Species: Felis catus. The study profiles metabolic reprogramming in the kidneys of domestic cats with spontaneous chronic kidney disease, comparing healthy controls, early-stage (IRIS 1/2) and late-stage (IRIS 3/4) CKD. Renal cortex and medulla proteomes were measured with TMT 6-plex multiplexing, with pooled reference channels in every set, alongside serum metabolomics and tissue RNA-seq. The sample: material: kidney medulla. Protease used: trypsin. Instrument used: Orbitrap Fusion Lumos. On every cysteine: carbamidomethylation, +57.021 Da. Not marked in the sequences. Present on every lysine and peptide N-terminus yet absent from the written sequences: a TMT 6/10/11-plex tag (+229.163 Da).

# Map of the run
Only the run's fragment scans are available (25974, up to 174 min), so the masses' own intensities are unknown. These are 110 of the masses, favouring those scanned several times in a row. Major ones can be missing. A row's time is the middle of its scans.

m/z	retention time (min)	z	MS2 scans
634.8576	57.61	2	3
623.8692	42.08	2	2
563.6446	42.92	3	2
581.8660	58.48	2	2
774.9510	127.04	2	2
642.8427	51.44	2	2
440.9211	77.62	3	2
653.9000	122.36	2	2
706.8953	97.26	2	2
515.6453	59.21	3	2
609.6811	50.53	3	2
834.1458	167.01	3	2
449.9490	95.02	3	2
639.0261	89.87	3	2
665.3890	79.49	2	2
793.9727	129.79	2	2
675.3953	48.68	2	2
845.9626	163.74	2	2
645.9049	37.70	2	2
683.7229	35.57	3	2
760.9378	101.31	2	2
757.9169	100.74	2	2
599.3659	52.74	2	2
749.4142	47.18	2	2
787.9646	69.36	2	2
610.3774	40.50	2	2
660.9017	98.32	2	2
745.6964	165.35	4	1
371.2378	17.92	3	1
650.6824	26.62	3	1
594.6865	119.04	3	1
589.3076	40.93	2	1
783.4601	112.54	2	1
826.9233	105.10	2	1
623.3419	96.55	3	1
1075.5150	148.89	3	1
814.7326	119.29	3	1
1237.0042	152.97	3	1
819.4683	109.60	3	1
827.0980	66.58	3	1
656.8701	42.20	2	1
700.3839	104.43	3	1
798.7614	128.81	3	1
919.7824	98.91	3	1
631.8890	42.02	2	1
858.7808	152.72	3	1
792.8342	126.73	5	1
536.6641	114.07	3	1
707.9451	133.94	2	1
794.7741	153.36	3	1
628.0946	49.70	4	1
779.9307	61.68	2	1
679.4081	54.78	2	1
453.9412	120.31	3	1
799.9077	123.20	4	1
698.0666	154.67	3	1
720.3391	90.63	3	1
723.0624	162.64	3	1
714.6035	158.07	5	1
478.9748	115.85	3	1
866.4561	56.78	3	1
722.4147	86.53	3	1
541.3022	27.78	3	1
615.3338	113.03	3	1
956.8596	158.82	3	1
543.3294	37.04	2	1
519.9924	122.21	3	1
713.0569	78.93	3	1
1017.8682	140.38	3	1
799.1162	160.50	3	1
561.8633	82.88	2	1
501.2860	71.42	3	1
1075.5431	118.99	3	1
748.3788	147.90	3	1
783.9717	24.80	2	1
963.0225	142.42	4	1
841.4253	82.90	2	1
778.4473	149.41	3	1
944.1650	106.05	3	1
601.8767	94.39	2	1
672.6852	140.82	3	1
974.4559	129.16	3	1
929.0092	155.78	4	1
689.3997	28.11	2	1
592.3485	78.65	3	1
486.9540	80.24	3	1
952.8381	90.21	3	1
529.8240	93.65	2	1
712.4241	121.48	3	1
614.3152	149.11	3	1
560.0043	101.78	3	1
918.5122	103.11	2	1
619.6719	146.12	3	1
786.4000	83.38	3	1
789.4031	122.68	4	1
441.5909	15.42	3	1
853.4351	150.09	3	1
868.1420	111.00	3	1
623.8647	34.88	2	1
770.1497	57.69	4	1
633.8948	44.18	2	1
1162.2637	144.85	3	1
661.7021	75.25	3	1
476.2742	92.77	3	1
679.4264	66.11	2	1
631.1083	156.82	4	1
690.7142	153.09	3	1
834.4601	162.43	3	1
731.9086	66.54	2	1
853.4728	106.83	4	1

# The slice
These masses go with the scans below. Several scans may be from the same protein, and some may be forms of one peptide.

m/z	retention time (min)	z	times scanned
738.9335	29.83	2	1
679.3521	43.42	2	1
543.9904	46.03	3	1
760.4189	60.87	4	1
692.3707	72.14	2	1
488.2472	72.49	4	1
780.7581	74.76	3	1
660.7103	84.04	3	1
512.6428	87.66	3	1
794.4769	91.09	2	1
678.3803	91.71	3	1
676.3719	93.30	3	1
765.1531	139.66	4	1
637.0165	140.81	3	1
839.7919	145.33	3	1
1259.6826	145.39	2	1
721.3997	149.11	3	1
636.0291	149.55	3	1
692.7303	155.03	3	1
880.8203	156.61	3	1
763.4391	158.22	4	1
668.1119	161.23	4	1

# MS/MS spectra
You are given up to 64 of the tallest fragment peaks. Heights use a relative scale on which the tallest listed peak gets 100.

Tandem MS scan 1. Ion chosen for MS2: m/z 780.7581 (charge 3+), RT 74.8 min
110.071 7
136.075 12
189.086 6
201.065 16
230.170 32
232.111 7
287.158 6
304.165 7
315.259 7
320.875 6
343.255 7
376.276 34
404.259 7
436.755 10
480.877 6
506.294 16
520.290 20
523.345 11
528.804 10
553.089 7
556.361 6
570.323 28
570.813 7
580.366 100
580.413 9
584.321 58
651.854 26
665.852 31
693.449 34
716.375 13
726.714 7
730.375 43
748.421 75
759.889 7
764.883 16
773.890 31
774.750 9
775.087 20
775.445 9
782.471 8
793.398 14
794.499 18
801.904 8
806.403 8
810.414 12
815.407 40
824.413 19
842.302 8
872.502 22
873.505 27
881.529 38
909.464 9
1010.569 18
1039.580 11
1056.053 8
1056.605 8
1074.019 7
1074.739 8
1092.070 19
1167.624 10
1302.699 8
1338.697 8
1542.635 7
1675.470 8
Interpreted peaks:
580.366  y3
584.321  b8++
730.375  b10++
815.407  b12-H2O++
881.529  y6
376.276  y1
693.449  y4
230.170  intact tag
773.890  b11++
665.852  b9++
775.087  p-NH3+++
520.290  b7++
824.413  b12++
1010.569  y7
794.499  y5
764.883  b11-H2O++
136.075  imm(Y)
1039.580  b7
523.345  y2
1167.624  b8
909.464  b14++
774.750  p-H2O+++
782.471  b5
315.259  a1
343.255  b1
189.086  internal ST
Call: IRPGEQEQYESTIGFK
Match confidence: 0.99

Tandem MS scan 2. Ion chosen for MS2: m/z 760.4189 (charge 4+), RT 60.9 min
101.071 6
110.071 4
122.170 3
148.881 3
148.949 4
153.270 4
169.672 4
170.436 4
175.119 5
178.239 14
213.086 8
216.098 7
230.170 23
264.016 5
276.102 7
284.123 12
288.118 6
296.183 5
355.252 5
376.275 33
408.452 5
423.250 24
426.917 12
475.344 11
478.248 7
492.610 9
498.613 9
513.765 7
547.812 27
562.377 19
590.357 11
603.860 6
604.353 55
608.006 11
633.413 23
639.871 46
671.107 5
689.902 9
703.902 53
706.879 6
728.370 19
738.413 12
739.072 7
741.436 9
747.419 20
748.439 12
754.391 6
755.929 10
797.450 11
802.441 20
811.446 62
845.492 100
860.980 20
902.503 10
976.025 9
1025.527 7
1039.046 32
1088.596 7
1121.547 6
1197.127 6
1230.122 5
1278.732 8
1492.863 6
Interpreted peaks:
845.492  y6
811.446  b14++
604.353  b10++
703.902  b12++
639.871  b11++
376.275  y1
1039.046  b19-H2O++
547.812  b9++
423.250  y6++
633.413  y4
230.170  intact tag
860.980  b15++
802.441  b14-H2O++
747.419  b13++
562.377  y3
284.123  internal PDA
748.439  y5
738.413  b13-H2O++
475.344  y2
902.503  b16-H2O++
976.025  b17++
213.086  internal PD
1278.732  b11
216.098  internal QS
101.071  imm(Q)
288.118  internal TEG
Call: SPRPTSAPAIAQSQVTEGSVPDASVK
Match confidence: 0.99

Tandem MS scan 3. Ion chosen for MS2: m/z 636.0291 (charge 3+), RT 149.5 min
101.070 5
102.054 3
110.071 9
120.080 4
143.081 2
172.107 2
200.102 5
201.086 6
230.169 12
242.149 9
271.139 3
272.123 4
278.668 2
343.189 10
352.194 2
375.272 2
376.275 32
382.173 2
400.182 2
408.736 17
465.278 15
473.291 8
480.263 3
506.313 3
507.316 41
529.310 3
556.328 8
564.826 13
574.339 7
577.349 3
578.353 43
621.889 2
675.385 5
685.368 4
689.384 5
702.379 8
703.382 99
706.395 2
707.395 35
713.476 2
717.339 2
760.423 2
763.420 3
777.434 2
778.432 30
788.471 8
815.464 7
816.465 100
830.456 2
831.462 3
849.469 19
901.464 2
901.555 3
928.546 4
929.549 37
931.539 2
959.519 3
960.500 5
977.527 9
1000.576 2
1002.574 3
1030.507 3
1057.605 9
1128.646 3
Interpreted peaks:
816.465  b6
703.382  b5
578.353  y3
507.316  y2
929.549  b7
707.395  y4
376.275  y1
778.432  y5
849.469  y6
230.169  intact tag
242.149  internal IQ
977.527  y7
1057.605  b8
788.471  a6
556.328  b4-H2O
473.291  b3
574.339  b4
201.086  internal AE
675.385  a5
200.102  internal QA
101.070  imm(Q)
960.500  y7-NH3
689.384  y4-H2O
685.368  b5-H2O
272.123  internal AAE
831.462  y6-H2O
102.054  imm(E)
901.555  a7
480.263  y7-H2O++
959.519  y7-H2O
271.139  internal QAA
1128.646  b9
143.081  internal AA
172.107  internal QA-CO
400.182  internal QAAE
760.423  y5-H2O
Call: GSVTELIQAAEAMK
Match confidence: 0.99

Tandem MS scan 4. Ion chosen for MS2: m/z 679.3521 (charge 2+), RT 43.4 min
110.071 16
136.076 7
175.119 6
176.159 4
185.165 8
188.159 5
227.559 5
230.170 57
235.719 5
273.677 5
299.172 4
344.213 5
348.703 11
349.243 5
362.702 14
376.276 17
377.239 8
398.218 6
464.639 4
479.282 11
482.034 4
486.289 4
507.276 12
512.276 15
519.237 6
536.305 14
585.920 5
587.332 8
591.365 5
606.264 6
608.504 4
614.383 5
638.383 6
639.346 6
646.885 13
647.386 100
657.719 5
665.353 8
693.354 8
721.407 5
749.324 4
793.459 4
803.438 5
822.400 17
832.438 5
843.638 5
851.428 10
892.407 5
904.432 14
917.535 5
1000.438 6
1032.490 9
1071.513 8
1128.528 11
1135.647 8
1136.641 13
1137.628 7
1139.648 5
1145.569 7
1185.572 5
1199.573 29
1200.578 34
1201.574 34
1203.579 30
Interpreted peaks:
230.170  intact tag
822.400  b5
376.276  y1
536.305  y2
507.276  b3
479.282  a3
851.428  y4
1071.513  y6
693.354  b4
665.353  y3
136.076  imm(Y)
344.213  b2
Call: GGYWECK
Match confidence: 0.99

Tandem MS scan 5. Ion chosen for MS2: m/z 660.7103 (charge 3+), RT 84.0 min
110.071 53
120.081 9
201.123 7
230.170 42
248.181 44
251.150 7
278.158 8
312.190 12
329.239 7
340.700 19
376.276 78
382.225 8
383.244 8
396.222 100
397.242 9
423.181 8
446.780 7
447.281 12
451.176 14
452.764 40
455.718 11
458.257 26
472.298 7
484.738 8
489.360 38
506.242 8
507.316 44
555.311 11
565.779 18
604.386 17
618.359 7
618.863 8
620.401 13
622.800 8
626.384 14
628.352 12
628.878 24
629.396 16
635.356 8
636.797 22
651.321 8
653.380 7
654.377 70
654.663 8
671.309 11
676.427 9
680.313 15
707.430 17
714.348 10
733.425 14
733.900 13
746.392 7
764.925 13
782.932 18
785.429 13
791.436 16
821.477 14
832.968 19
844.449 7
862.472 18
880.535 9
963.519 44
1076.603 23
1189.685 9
Interpreted peaks:
396.222  b5++
376.276  y1
654.377  b4
110.071  imm(H)
963.519  y6
230.170  intact tag
452.764  b6++
489.360  y2
458.257  b2
1076.603  y7
862.472  y5
604.386  y3
791.436  b5
733.425  y4
626.384  a4
555.311  b3
1189.685  y8
251.150  internal HL
746.392  b11++
Call: NNPVHLITEEDLK
Match confidence: 0.99

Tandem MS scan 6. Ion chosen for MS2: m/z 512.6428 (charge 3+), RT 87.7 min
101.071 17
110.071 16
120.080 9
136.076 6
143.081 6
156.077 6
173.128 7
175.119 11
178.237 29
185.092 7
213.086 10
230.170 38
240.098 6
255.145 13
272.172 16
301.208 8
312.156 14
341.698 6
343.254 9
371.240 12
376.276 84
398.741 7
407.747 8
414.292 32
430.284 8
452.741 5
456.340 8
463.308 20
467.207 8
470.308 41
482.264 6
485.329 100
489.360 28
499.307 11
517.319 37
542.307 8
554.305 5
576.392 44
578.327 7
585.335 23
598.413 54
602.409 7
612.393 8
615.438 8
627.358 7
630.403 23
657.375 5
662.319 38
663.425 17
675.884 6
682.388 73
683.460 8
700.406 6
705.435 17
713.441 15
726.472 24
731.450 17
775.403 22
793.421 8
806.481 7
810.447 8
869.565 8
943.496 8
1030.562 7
Interpreted peaks:
485.329  b3
682.388  y6
598.413  b4
470.308  y4
230.170  intact tag
414.292  b2
726.472  b5
585.335  y5
101.071  imm(Q)
272.172  y2
312.156  internal PDV
255.145  y2-NH3
371.240  y3
175.119  y1
810.447  y7
301.208  b1
793.421  y7-NH3
341.698  y6++
Call: ALALQQPDVVPR
Match confidence: 0.99

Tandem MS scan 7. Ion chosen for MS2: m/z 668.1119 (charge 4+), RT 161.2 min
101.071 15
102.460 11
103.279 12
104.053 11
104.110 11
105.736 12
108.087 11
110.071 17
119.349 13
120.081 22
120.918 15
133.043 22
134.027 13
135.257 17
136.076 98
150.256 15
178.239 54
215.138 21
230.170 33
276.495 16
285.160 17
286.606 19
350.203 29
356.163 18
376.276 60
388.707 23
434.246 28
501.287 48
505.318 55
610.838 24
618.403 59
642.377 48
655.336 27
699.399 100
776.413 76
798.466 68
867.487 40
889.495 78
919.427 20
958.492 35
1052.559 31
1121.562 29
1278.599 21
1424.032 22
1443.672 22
Interpreted peaks:
136.076  imm(Y)
889.495  b6
776.413  b5
376.276  y1
618.403  y3
505.318  y2
501.287  b3
230.170  intact tag
1052.559  b7
120.081  imm(F)
101.071  imm(Q)
104.053  imm(M)
Call: AEAFQLYQEAAQLDMLLEK
Match confidence: 0.90

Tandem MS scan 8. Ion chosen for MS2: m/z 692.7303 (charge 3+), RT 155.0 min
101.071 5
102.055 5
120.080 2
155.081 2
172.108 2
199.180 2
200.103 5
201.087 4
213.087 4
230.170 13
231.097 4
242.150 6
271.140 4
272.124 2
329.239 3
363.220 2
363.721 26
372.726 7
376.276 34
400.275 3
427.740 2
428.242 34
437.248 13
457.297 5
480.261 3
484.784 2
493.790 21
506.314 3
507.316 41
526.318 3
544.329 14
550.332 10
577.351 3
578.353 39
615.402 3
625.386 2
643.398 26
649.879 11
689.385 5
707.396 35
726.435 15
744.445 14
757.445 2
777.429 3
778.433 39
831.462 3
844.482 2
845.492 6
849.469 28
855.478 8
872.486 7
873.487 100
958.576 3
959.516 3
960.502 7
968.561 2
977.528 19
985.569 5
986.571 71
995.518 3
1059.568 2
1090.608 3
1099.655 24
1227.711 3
Against scan 3, the neutral mass is about 170.10 Da heavier. The peaks in common include that scan's y1, y2, y3, y4, y5, y6 and y7. Shifted by that mass: that scan's b3 to 643.398 (b5 here), b4 to 744.445 (b6 here), b5 to 873.487 (b7 here), b6 to 986.571 (b8 here), b7 to 1099.655 (b9 here).
Interpreted peaks:
873.487  b7
986.571  b8
507.316  y2
578.353  y3
778.433  y5
707.396  y4
376.276  y1
849.469  y6
643.398  b5
1099.655  b9
977.528  y7
726.435  b6-H2O
744.445  b6
544.329  b4
230.170  intact tag
855.478  b7-H2O
960.502  y7-NH3
242.150  internal IQ
845.492  a7
102.055  imm(E)
457.297  b3
689.385  y4-H2O
200.103  internal QA
101.071  imm(Q)
231.097  internal TE
201.087  internal AE
213.087  internal TE-H2O
271.140  internal QAA
958.576  a8
480.261  y7-H2O++
959.516  y7-H2O
400.275  b2
329.239  b1
831.462  y6-H2O
615.402  a5
1227.711  b10
526.318  b4-H2O
1090.608  y8
272.124  internal AAE
172.108  internal QA-CO
968.561  b8-H2O
625.386  b5-H2O
Call: VAGSVTELIQAAEAMK
Match confidence: 0.99

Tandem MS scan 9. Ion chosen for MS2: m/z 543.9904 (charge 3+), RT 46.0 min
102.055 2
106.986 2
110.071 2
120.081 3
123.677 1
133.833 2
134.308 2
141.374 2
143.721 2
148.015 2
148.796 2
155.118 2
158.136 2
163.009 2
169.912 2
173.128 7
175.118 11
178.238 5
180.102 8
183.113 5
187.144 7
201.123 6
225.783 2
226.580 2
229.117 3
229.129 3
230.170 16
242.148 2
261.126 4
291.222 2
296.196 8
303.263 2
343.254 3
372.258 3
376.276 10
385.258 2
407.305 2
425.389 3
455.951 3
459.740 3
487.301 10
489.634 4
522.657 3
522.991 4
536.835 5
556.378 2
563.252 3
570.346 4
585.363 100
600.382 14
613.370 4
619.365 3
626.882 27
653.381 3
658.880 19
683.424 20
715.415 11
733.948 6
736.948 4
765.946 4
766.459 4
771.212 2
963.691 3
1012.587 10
Interpreted peaks: no ion series assigned
Call: unidentified

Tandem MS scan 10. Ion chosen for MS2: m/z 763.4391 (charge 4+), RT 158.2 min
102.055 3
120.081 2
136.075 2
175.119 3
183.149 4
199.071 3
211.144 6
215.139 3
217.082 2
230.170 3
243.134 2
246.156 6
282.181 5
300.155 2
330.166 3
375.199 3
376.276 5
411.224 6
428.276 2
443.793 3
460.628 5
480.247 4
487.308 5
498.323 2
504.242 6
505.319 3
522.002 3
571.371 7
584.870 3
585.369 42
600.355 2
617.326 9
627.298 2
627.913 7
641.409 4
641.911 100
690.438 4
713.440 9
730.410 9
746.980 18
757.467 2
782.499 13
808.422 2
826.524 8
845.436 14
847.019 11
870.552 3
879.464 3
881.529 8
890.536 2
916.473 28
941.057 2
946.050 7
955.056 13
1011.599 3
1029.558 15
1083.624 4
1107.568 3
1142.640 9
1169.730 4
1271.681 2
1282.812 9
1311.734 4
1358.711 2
Interpreted peaks:
641.911  b8++
585.369  b7++
916.473  y8
746.980  b10++
1029.558  y9
845.436  y7
955.056  b14++
782.499  b11++
847.019  b12++
1282.812  b8
730.410  y6
617.326  y5
1142.640  y10
881.529  b13-H2O++
946.050  b14-H2O++
246.156  y2
411.224  internal PLAE
211.144  internal IP
504.242  y4
282.181  internal PLA
487.308  b5++
1169.730  b7
690.438  b9++
183.149  internal IP-CO
175.119  y1
375.199  y3
199.071  internal ES-H2O
1011.599  b15++
102.055  imm(E)
443.793  b4++
230.170  intact tag
330.166  internal SEL
215.139  internal EL-CO
890.536  b13++
627.298  internal PLAESE
300.155  internal LAD
217.082  internal ES
1358.711  y12
243.134  internal EL
1271.681  y11
Call: GLKESPVIPLAESELLADILEEAR
Match confidence: 0.99

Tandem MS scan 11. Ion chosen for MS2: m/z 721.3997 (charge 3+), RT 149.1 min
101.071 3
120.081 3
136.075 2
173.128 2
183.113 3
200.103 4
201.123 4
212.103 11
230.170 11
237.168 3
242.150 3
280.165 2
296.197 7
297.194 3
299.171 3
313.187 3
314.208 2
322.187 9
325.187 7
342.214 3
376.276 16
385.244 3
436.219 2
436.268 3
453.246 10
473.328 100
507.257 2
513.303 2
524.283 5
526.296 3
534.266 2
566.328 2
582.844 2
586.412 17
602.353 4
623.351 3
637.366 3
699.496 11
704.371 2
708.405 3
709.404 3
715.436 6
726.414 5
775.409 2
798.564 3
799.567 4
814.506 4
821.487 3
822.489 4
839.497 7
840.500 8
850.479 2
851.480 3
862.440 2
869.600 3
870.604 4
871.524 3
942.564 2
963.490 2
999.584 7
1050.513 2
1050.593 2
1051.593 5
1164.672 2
Interpreted peaks:
230.170  intact tag
322.187  y2
999.584  b8
715.436  b4
602.353  b3
814.506  b5
871.524  b6
120.081  imm(F)
862.440  y8
963.490  y9
942.564  b7
1050.513  y10
534.266  y4
704.371  y6
775.409  y7
Call: VICLVGAGISTSAGIPDFR
Match confidence: 0.90

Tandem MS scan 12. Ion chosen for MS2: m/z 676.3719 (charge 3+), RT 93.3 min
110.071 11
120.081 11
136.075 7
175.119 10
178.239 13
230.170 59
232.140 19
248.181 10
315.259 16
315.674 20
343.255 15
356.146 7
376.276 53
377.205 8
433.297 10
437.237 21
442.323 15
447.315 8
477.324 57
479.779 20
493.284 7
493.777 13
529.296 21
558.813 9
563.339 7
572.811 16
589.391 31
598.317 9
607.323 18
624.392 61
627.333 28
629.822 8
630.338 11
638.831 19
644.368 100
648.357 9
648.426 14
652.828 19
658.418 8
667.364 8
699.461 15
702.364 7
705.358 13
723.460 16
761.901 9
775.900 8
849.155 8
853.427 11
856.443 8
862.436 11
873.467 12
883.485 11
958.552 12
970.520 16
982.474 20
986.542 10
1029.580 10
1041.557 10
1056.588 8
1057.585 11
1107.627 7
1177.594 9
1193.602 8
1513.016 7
Interpreted peaks:
624.392  y3
230.170  intact tag
477.324  y2
376.276  y1
529.296  b8++
437.237  b6++
315.674  b3++
652.828  b10++
723.460  y4
572.811  b9++
970.520  y6
493.777  b7++
873.467  b6
958.552  a7
883.485  y5
120.081  imm(F)
630.338  b3
1057.585  b8
1041.557  y7
986.542  b7
856.443  b6-NH3
775.900  b12++
702.364  b11++
Call: REDVSGIASCVFTK
Match confidence: 0.99

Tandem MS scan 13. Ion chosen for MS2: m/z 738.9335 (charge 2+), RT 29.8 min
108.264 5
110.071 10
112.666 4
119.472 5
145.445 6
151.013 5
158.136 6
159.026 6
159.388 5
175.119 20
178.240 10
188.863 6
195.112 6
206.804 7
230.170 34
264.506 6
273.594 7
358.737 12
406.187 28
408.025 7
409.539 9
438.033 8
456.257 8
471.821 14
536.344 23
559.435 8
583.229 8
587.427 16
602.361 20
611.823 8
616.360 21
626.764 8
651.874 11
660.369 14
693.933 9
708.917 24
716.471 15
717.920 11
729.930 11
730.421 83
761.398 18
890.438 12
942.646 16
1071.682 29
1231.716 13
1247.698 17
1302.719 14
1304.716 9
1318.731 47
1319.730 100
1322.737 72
Interpreted peaks:
730.421  p-NH3++
230.170  intact tag
1071.682  b5
406.187  y3
536.344  b5++
616.360  b6++
175.119  y1
761.398  y6
942.646  b4
587.427  b1
716.471  b2
471.821  b4++
1231.716  b6
890.438  y7
651.874  b7++
729.930  p-H2O++
559.435  a1
Call: KELIECAR
Match confidence: 0.98

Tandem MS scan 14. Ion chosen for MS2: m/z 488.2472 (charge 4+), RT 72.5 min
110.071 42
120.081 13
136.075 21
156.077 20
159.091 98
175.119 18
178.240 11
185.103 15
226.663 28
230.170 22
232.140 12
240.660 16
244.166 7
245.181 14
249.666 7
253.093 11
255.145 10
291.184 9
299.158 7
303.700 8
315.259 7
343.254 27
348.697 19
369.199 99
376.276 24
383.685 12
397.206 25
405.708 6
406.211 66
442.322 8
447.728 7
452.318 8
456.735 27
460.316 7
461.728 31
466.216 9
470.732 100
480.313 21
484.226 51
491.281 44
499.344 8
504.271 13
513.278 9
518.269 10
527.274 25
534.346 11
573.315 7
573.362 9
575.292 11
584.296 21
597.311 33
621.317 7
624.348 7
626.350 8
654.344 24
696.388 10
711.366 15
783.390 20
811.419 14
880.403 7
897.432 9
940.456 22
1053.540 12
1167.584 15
Interpreted peaks:
470.732  b6++
369.199  y3
159.091  imm(W)
406.211  b5++
484.226  y4
110.071  imm(H)
597.311  y5
461.728  b6-H2O++
343.254  b1
397.206  b5-H2O++
527.274  b7++
940.456  b6
230.170  intact tag
480.313  b2
584.296  b8++
783.390  y6
348.697  b4++
175.119  y1
240.660  b2++
185.103  y3++
1167.584  b8
811.419  b5
232.140  y2
383.685  y6-NH3++
1053.540  b7
253.093  internal DH
575.292  b8-H2O++
518.269  b7-H2O++
696.388  b4
291.184  b3++
897.432  y7
466.216  y4-H2O
452.318  a2
315.259  a1
880.403  y7-NH3
299.158  y5++
Call: LHTDDELNWLDHGR
Match confidence: 0.99

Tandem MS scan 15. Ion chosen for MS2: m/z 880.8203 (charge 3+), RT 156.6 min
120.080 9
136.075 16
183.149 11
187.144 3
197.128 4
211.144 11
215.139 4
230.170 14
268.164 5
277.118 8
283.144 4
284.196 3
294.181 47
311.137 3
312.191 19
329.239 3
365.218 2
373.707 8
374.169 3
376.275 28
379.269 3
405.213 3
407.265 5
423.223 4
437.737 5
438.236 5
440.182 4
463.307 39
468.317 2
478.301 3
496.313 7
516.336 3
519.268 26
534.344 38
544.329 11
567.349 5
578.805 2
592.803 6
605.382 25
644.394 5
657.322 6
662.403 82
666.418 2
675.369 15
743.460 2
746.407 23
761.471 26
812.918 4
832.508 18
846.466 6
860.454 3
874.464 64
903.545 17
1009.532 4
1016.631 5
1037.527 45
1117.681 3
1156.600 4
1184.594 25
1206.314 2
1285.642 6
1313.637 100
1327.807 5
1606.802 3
Interpreted peaks:
1313.637  b9
662.403  y5
874.464  b6
294.181  internal PLT-H2O
1037.527  b7
463.307  y2
534.344  y3
376.275  y1
761.471  y6
1184.594  b8
605.382  y4
746.407  b5
312.191  internal PLT
832.508  y7
903.545  y8
136.075  imm(Y)
675.369  b4
230.170  intact tag
544.329  b3
211.144  internal PL
183.149  internal PL-CO
120.080  imm(F)
277.118  internal FE
496.313  internal PLTLA
846.466  a6
1285.642  a9
567.349  internal PLTLAA
1016.631  y9
1327.807  y12
644.394  y5-H2O
440.182  internal YFE
1009.532  a7
1156.600  y20++
215.139  internal LT
283.144  internal YF-CO
197.128  internal LT-H2O
311.137  internal YF
329.239  b1
1117.681  y10
516.336  a3
1606.802  b12-H2O
374.169  internal FEP
187.144  internal LT-CO
743.460  y6-H2O
Call: VSQMAQYFEPLTLAAVGAASK
Match confidence: 0.99

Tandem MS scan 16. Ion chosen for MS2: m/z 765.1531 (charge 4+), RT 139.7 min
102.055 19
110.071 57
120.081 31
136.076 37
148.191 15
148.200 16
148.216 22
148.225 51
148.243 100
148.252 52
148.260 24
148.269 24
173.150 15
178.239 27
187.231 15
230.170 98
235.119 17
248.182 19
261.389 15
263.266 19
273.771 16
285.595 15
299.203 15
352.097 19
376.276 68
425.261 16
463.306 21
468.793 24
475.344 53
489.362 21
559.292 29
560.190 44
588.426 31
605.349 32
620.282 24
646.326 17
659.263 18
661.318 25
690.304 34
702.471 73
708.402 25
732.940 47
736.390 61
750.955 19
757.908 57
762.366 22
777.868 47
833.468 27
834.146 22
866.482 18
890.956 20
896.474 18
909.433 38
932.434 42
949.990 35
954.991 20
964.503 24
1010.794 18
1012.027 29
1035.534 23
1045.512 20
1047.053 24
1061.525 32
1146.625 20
Interpreted peaks:
230.170  intact tag
736.390  b4
757.908  y13++
110.071  imm(H)
136.076  imm(Y)
605.349  b3
1061.525  b16++
120.081  imm(F)
708.402  y6
964.503  b6
1047.053  y18++
1035.534  b7
1146.625  y10
954.991  y16++
890.956  y15++
102.055  imm(E)
Call: VFEMVEALQEHPRDPNQVLIGYSR as its M+1 isotope
Match confidence: 0.90

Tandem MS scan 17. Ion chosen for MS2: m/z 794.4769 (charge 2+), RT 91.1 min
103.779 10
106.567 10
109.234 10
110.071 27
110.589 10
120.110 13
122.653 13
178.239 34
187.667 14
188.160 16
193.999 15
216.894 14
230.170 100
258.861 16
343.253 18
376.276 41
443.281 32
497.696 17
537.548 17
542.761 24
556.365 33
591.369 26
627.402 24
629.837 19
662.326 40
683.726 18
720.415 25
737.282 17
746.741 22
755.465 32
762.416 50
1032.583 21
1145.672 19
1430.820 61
Interpreted peaks:
230.170  intact tag
376.276  y1
556.365  b4
755.465  b6
443.281  b3
591.369  y3
720.415  y4
627.402  b5
1032.583  y7
1145.672  y8
Call: GGVLAQIESQK
Match confidence: 0.99

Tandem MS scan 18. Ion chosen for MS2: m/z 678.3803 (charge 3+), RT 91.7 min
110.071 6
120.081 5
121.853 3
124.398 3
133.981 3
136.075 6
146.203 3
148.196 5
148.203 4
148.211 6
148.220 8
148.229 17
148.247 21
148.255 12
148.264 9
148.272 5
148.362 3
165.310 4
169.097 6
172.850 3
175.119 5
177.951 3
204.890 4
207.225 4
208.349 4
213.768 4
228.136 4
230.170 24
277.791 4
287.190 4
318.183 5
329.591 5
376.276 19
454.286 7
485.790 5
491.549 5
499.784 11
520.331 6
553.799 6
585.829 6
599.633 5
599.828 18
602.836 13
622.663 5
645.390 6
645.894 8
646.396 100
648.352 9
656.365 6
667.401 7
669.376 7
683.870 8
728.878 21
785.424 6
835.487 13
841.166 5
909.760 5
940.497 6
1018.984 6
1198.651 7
Interpreted peaks:
230.170  intact tag
376.276  y1
599.828  b8++
835.487  y6
499.784  b6++
648.352  b9++
683.870  b10++
667.401  y4
1198.651  b8
520.331  y3
120.081  imm(F)
Call: RIELPCAEPAFGSK
Match confidence: 0.90

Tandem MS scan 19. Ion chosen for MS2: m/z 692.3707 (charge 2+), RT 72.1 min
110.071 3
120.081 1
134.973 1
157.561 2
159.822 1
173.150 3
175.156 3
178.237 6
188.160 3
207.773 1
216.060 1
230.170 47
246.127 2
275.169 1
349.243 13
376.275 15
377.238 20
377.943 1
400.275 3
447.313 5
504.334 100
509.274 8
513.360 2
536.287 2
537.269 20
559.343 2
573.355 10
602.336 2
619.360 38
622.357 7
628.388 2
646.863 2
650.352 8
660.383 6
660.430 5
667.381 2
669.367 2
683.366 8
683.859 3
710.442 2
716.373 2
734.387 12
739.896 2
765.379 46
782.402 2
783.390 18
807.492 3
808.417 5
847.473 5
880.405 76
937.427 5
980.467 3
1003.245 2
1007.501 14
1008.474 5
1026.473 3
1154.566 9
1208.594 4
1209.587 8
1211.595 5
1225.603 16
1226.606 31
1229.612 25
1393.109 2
Interpreted peaks: no ion series assigned
Call: no peptide assigned

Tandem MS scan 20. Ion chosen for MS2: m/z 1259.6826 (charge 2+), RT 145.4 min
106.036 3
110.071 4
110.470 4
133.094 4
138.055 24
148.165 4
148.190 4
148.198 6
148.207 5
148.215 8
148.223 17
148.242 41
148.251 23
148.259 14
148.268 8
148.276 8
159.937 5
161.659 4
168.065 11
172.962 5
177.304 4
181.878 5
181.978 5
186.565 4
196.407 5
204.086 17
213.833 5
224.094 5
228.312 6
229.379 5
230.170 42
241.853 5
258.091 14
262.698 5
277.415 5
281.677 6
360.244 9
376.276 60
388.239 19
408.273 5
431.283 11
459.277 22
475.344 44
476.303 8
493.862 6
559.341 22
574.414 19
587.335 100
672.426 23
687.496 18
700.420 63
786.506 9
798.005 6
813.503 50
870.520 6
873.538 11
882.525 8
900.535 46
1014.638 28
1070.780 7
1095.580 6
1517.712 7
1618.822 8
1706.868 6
Interpreted peaks:
587.335  b4
700.420  b5
376.276  y1
813.503  b6
900.535  b7
475.344  y2
230.170  intact tag
1014.638  y7
672.426  a5
559.341  a4
459.277  b3
574.414  y3
388.239  b2
687.496  y4
258.091  internal PC
431.283  a3
360.244  a2
882.525  b7-H2O
Call: GTAQILSPCWCPTELVVK as its M+1 isotope
Match confidence: 0.99

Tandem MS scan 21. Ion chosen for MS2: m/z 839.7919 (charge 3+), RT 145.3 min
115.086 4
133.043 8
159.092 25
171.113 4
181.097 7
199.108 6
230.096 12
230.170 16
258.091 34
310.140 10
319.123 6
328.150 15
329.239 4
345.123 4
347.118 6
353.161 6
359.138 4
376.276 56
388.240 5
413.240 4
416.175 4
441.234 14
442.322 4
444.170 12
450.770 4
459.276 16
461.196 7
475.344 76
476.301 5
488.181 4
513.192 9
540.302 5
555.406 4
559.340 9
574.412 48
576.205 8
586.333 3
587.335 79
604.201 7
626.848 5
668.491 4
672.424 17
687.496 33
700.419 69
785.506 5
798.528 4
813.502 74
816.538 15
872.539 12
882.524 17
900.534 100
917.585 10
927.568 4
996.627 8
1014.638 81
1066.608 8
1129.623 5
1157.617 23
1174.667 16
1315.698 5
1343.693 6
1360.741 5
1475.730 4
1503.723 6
Interpreted peaks:
900.534  b7
1014.638  y7
587.335  b4
475.344  y2
813.502  b6
700.419  b5
376.276  y1
574.412  y3
258.091  internal PC
687.496  y4
159.092  imm(W)
1157.617  b9
882.524  b7-H2O
672.424  a5
230.170  intact tag
1174.667  y8
459.276  b3
328.150  internal PTE
816.538  y5
441.234  internal PTEL
872.539  a7
444.170  internal PCW
230.096  internal PC-CO
310.140  internal PTE-H2O
917.585  y6
559.340  a4
133.043  imm(C(cam))
996.627  y7-H2O
604.201  internal PCWC
181.097  internal PT-H2O
199.108  internal PT
347.118  internal CW
1343.693  b10
319.123  internal CW-CO
1503.723  b11
1360.741  y9
1129.623  a9
1315.698  a10
785.506  a6
388.240  b2
540.302  internal PTELV
1475.730  a11
171.113  internal PT-CO
488.181  internal CPTE
798.528  y5-H2O
345.123  internal SPC
359.138  internal CPT
Call: GTAQILSPCWCPTELVVK
Match confidence: 0.99

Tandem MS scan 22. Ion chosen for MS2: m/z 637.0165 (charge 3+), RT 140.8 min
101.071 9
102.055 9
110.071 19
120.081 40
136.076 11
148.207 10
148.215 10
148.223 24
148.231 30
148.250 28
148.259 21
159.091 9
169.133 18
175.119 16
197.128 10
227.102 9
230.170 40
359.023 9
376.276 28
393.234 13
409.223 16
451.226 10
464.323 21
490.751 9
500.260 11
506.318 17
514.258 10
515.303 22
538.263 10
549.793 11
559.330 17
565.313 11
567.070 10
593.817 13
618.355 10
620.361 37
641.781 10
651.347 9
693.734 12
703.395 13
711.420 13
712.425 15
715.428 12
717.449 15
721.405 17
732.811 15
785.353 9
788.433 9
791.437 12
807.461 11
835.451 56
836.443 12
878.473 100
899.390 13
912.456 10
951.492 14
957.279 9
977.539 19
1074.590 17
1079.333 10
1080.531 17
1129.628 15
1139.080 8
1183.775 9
Interpreted peaks:
878.473  y8
835.451  b5
230.170  intact tag
620.361  b3
977.539  y9
721.405  b4
1074.590  y10
506.318  b2
175.119  y1
409.223  y3
703.395  b4-H2O
393.234  b1
136.076  imm(Y)
807.461  a5
538.263  y4
651.347  y5
102.055  imm(E)
Call: YLNTNPVGGLLEYAR
Match confidence: 0.99

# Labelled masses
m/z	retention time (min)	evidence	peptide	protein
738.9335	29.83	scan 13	KELIECAR	TLN1
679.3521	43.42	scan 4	GGYWECK	OSBP
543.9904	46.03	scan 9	unknown	-
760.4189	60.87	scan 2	SPRPTSAPAIAQSQVTEGSVPDASVK	EPB41
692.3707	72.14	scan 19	unknown	-
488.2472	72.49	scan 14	LHTDDELNWLDHGR	TLN1
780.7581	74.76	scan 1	IRPGEQEQYESTIGFK	EPB41
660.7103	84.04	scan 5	NNPVHLITEEDLK	UFL1
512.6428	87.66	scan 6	ALALQQPDVVPR	IGFALS
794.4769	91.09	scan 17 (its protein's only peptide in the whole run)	GGVLAQIESQK	CLEC18A (rests on one peptide)
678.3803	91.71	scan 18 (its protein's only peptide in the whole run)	RIELPCAEPAFGSK	DHX32 (rests on one peptide)
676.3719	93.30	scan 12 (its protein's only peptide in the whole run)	REDVSGIASCVFTK	LLGL2 (rests on one peptide)
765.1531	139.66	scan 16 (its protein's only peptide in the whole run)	VFEMVEALQEHPRDPNQVLIGYSR as its M+1 isotope	LLGL2 (rests on one peptide)
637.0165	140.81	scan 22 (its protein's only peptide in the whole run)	YLNTNPVGGLLEYAR	ADAR (rests on one peptide)
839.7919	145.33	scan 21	GTAQILSPCWCPTELVVK	BAX
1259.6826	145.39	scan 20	GTAQILSPCWCPTELVVK as its M+1 isotope	BAX
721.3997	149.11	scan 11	VICLVGAGISTSAGIPDFR	SIRT2
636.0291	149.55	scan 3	GSVTELIQAAEAMK	TLN1
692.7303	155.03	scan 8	VAGSVTELIQAAEAMK	TLN1
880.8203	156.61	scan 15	VSQMAQYFEPLTLAAVGAASK	TLN1
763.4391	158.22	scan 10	GLKESPVIPLAESELLADILEEAR	BAX
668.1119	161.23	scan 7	AEAFQLYQEAAQLDMLLEK	FLOT1

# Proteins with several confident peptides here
- Scans 1 and 2: 2 peptides of Protein 4.1 (EPB41, A0ABI7ZZS3). These scans cover residues 452-467 and 555-580 of its 960 residues.
- Scans 3, 8, 13, 14 and 15: 5 peptides of Talin 1 (TLN1, A0ABI7X3T2). These scans cover residues 165-178, 1731-1751, 1948-1955 and 2276-2291 of its 2541 residues.
- Scans 10, 20 and 21: 2 peptides of Trans-1,2-dihydrobenzene-1,2-diol dehydrogenase (BAX, A0ABI7Y8B6). These scans cover residues 245-262 and 300-323 of its 335 residues.
- Scans 12 and 16: 2 peptides of Lethal giant larvae homologue 2 domain-containing protein (LLGL2, A0ABI8ALX0). These scans cover residues 187-210 and 892-905 of its 1022 residues.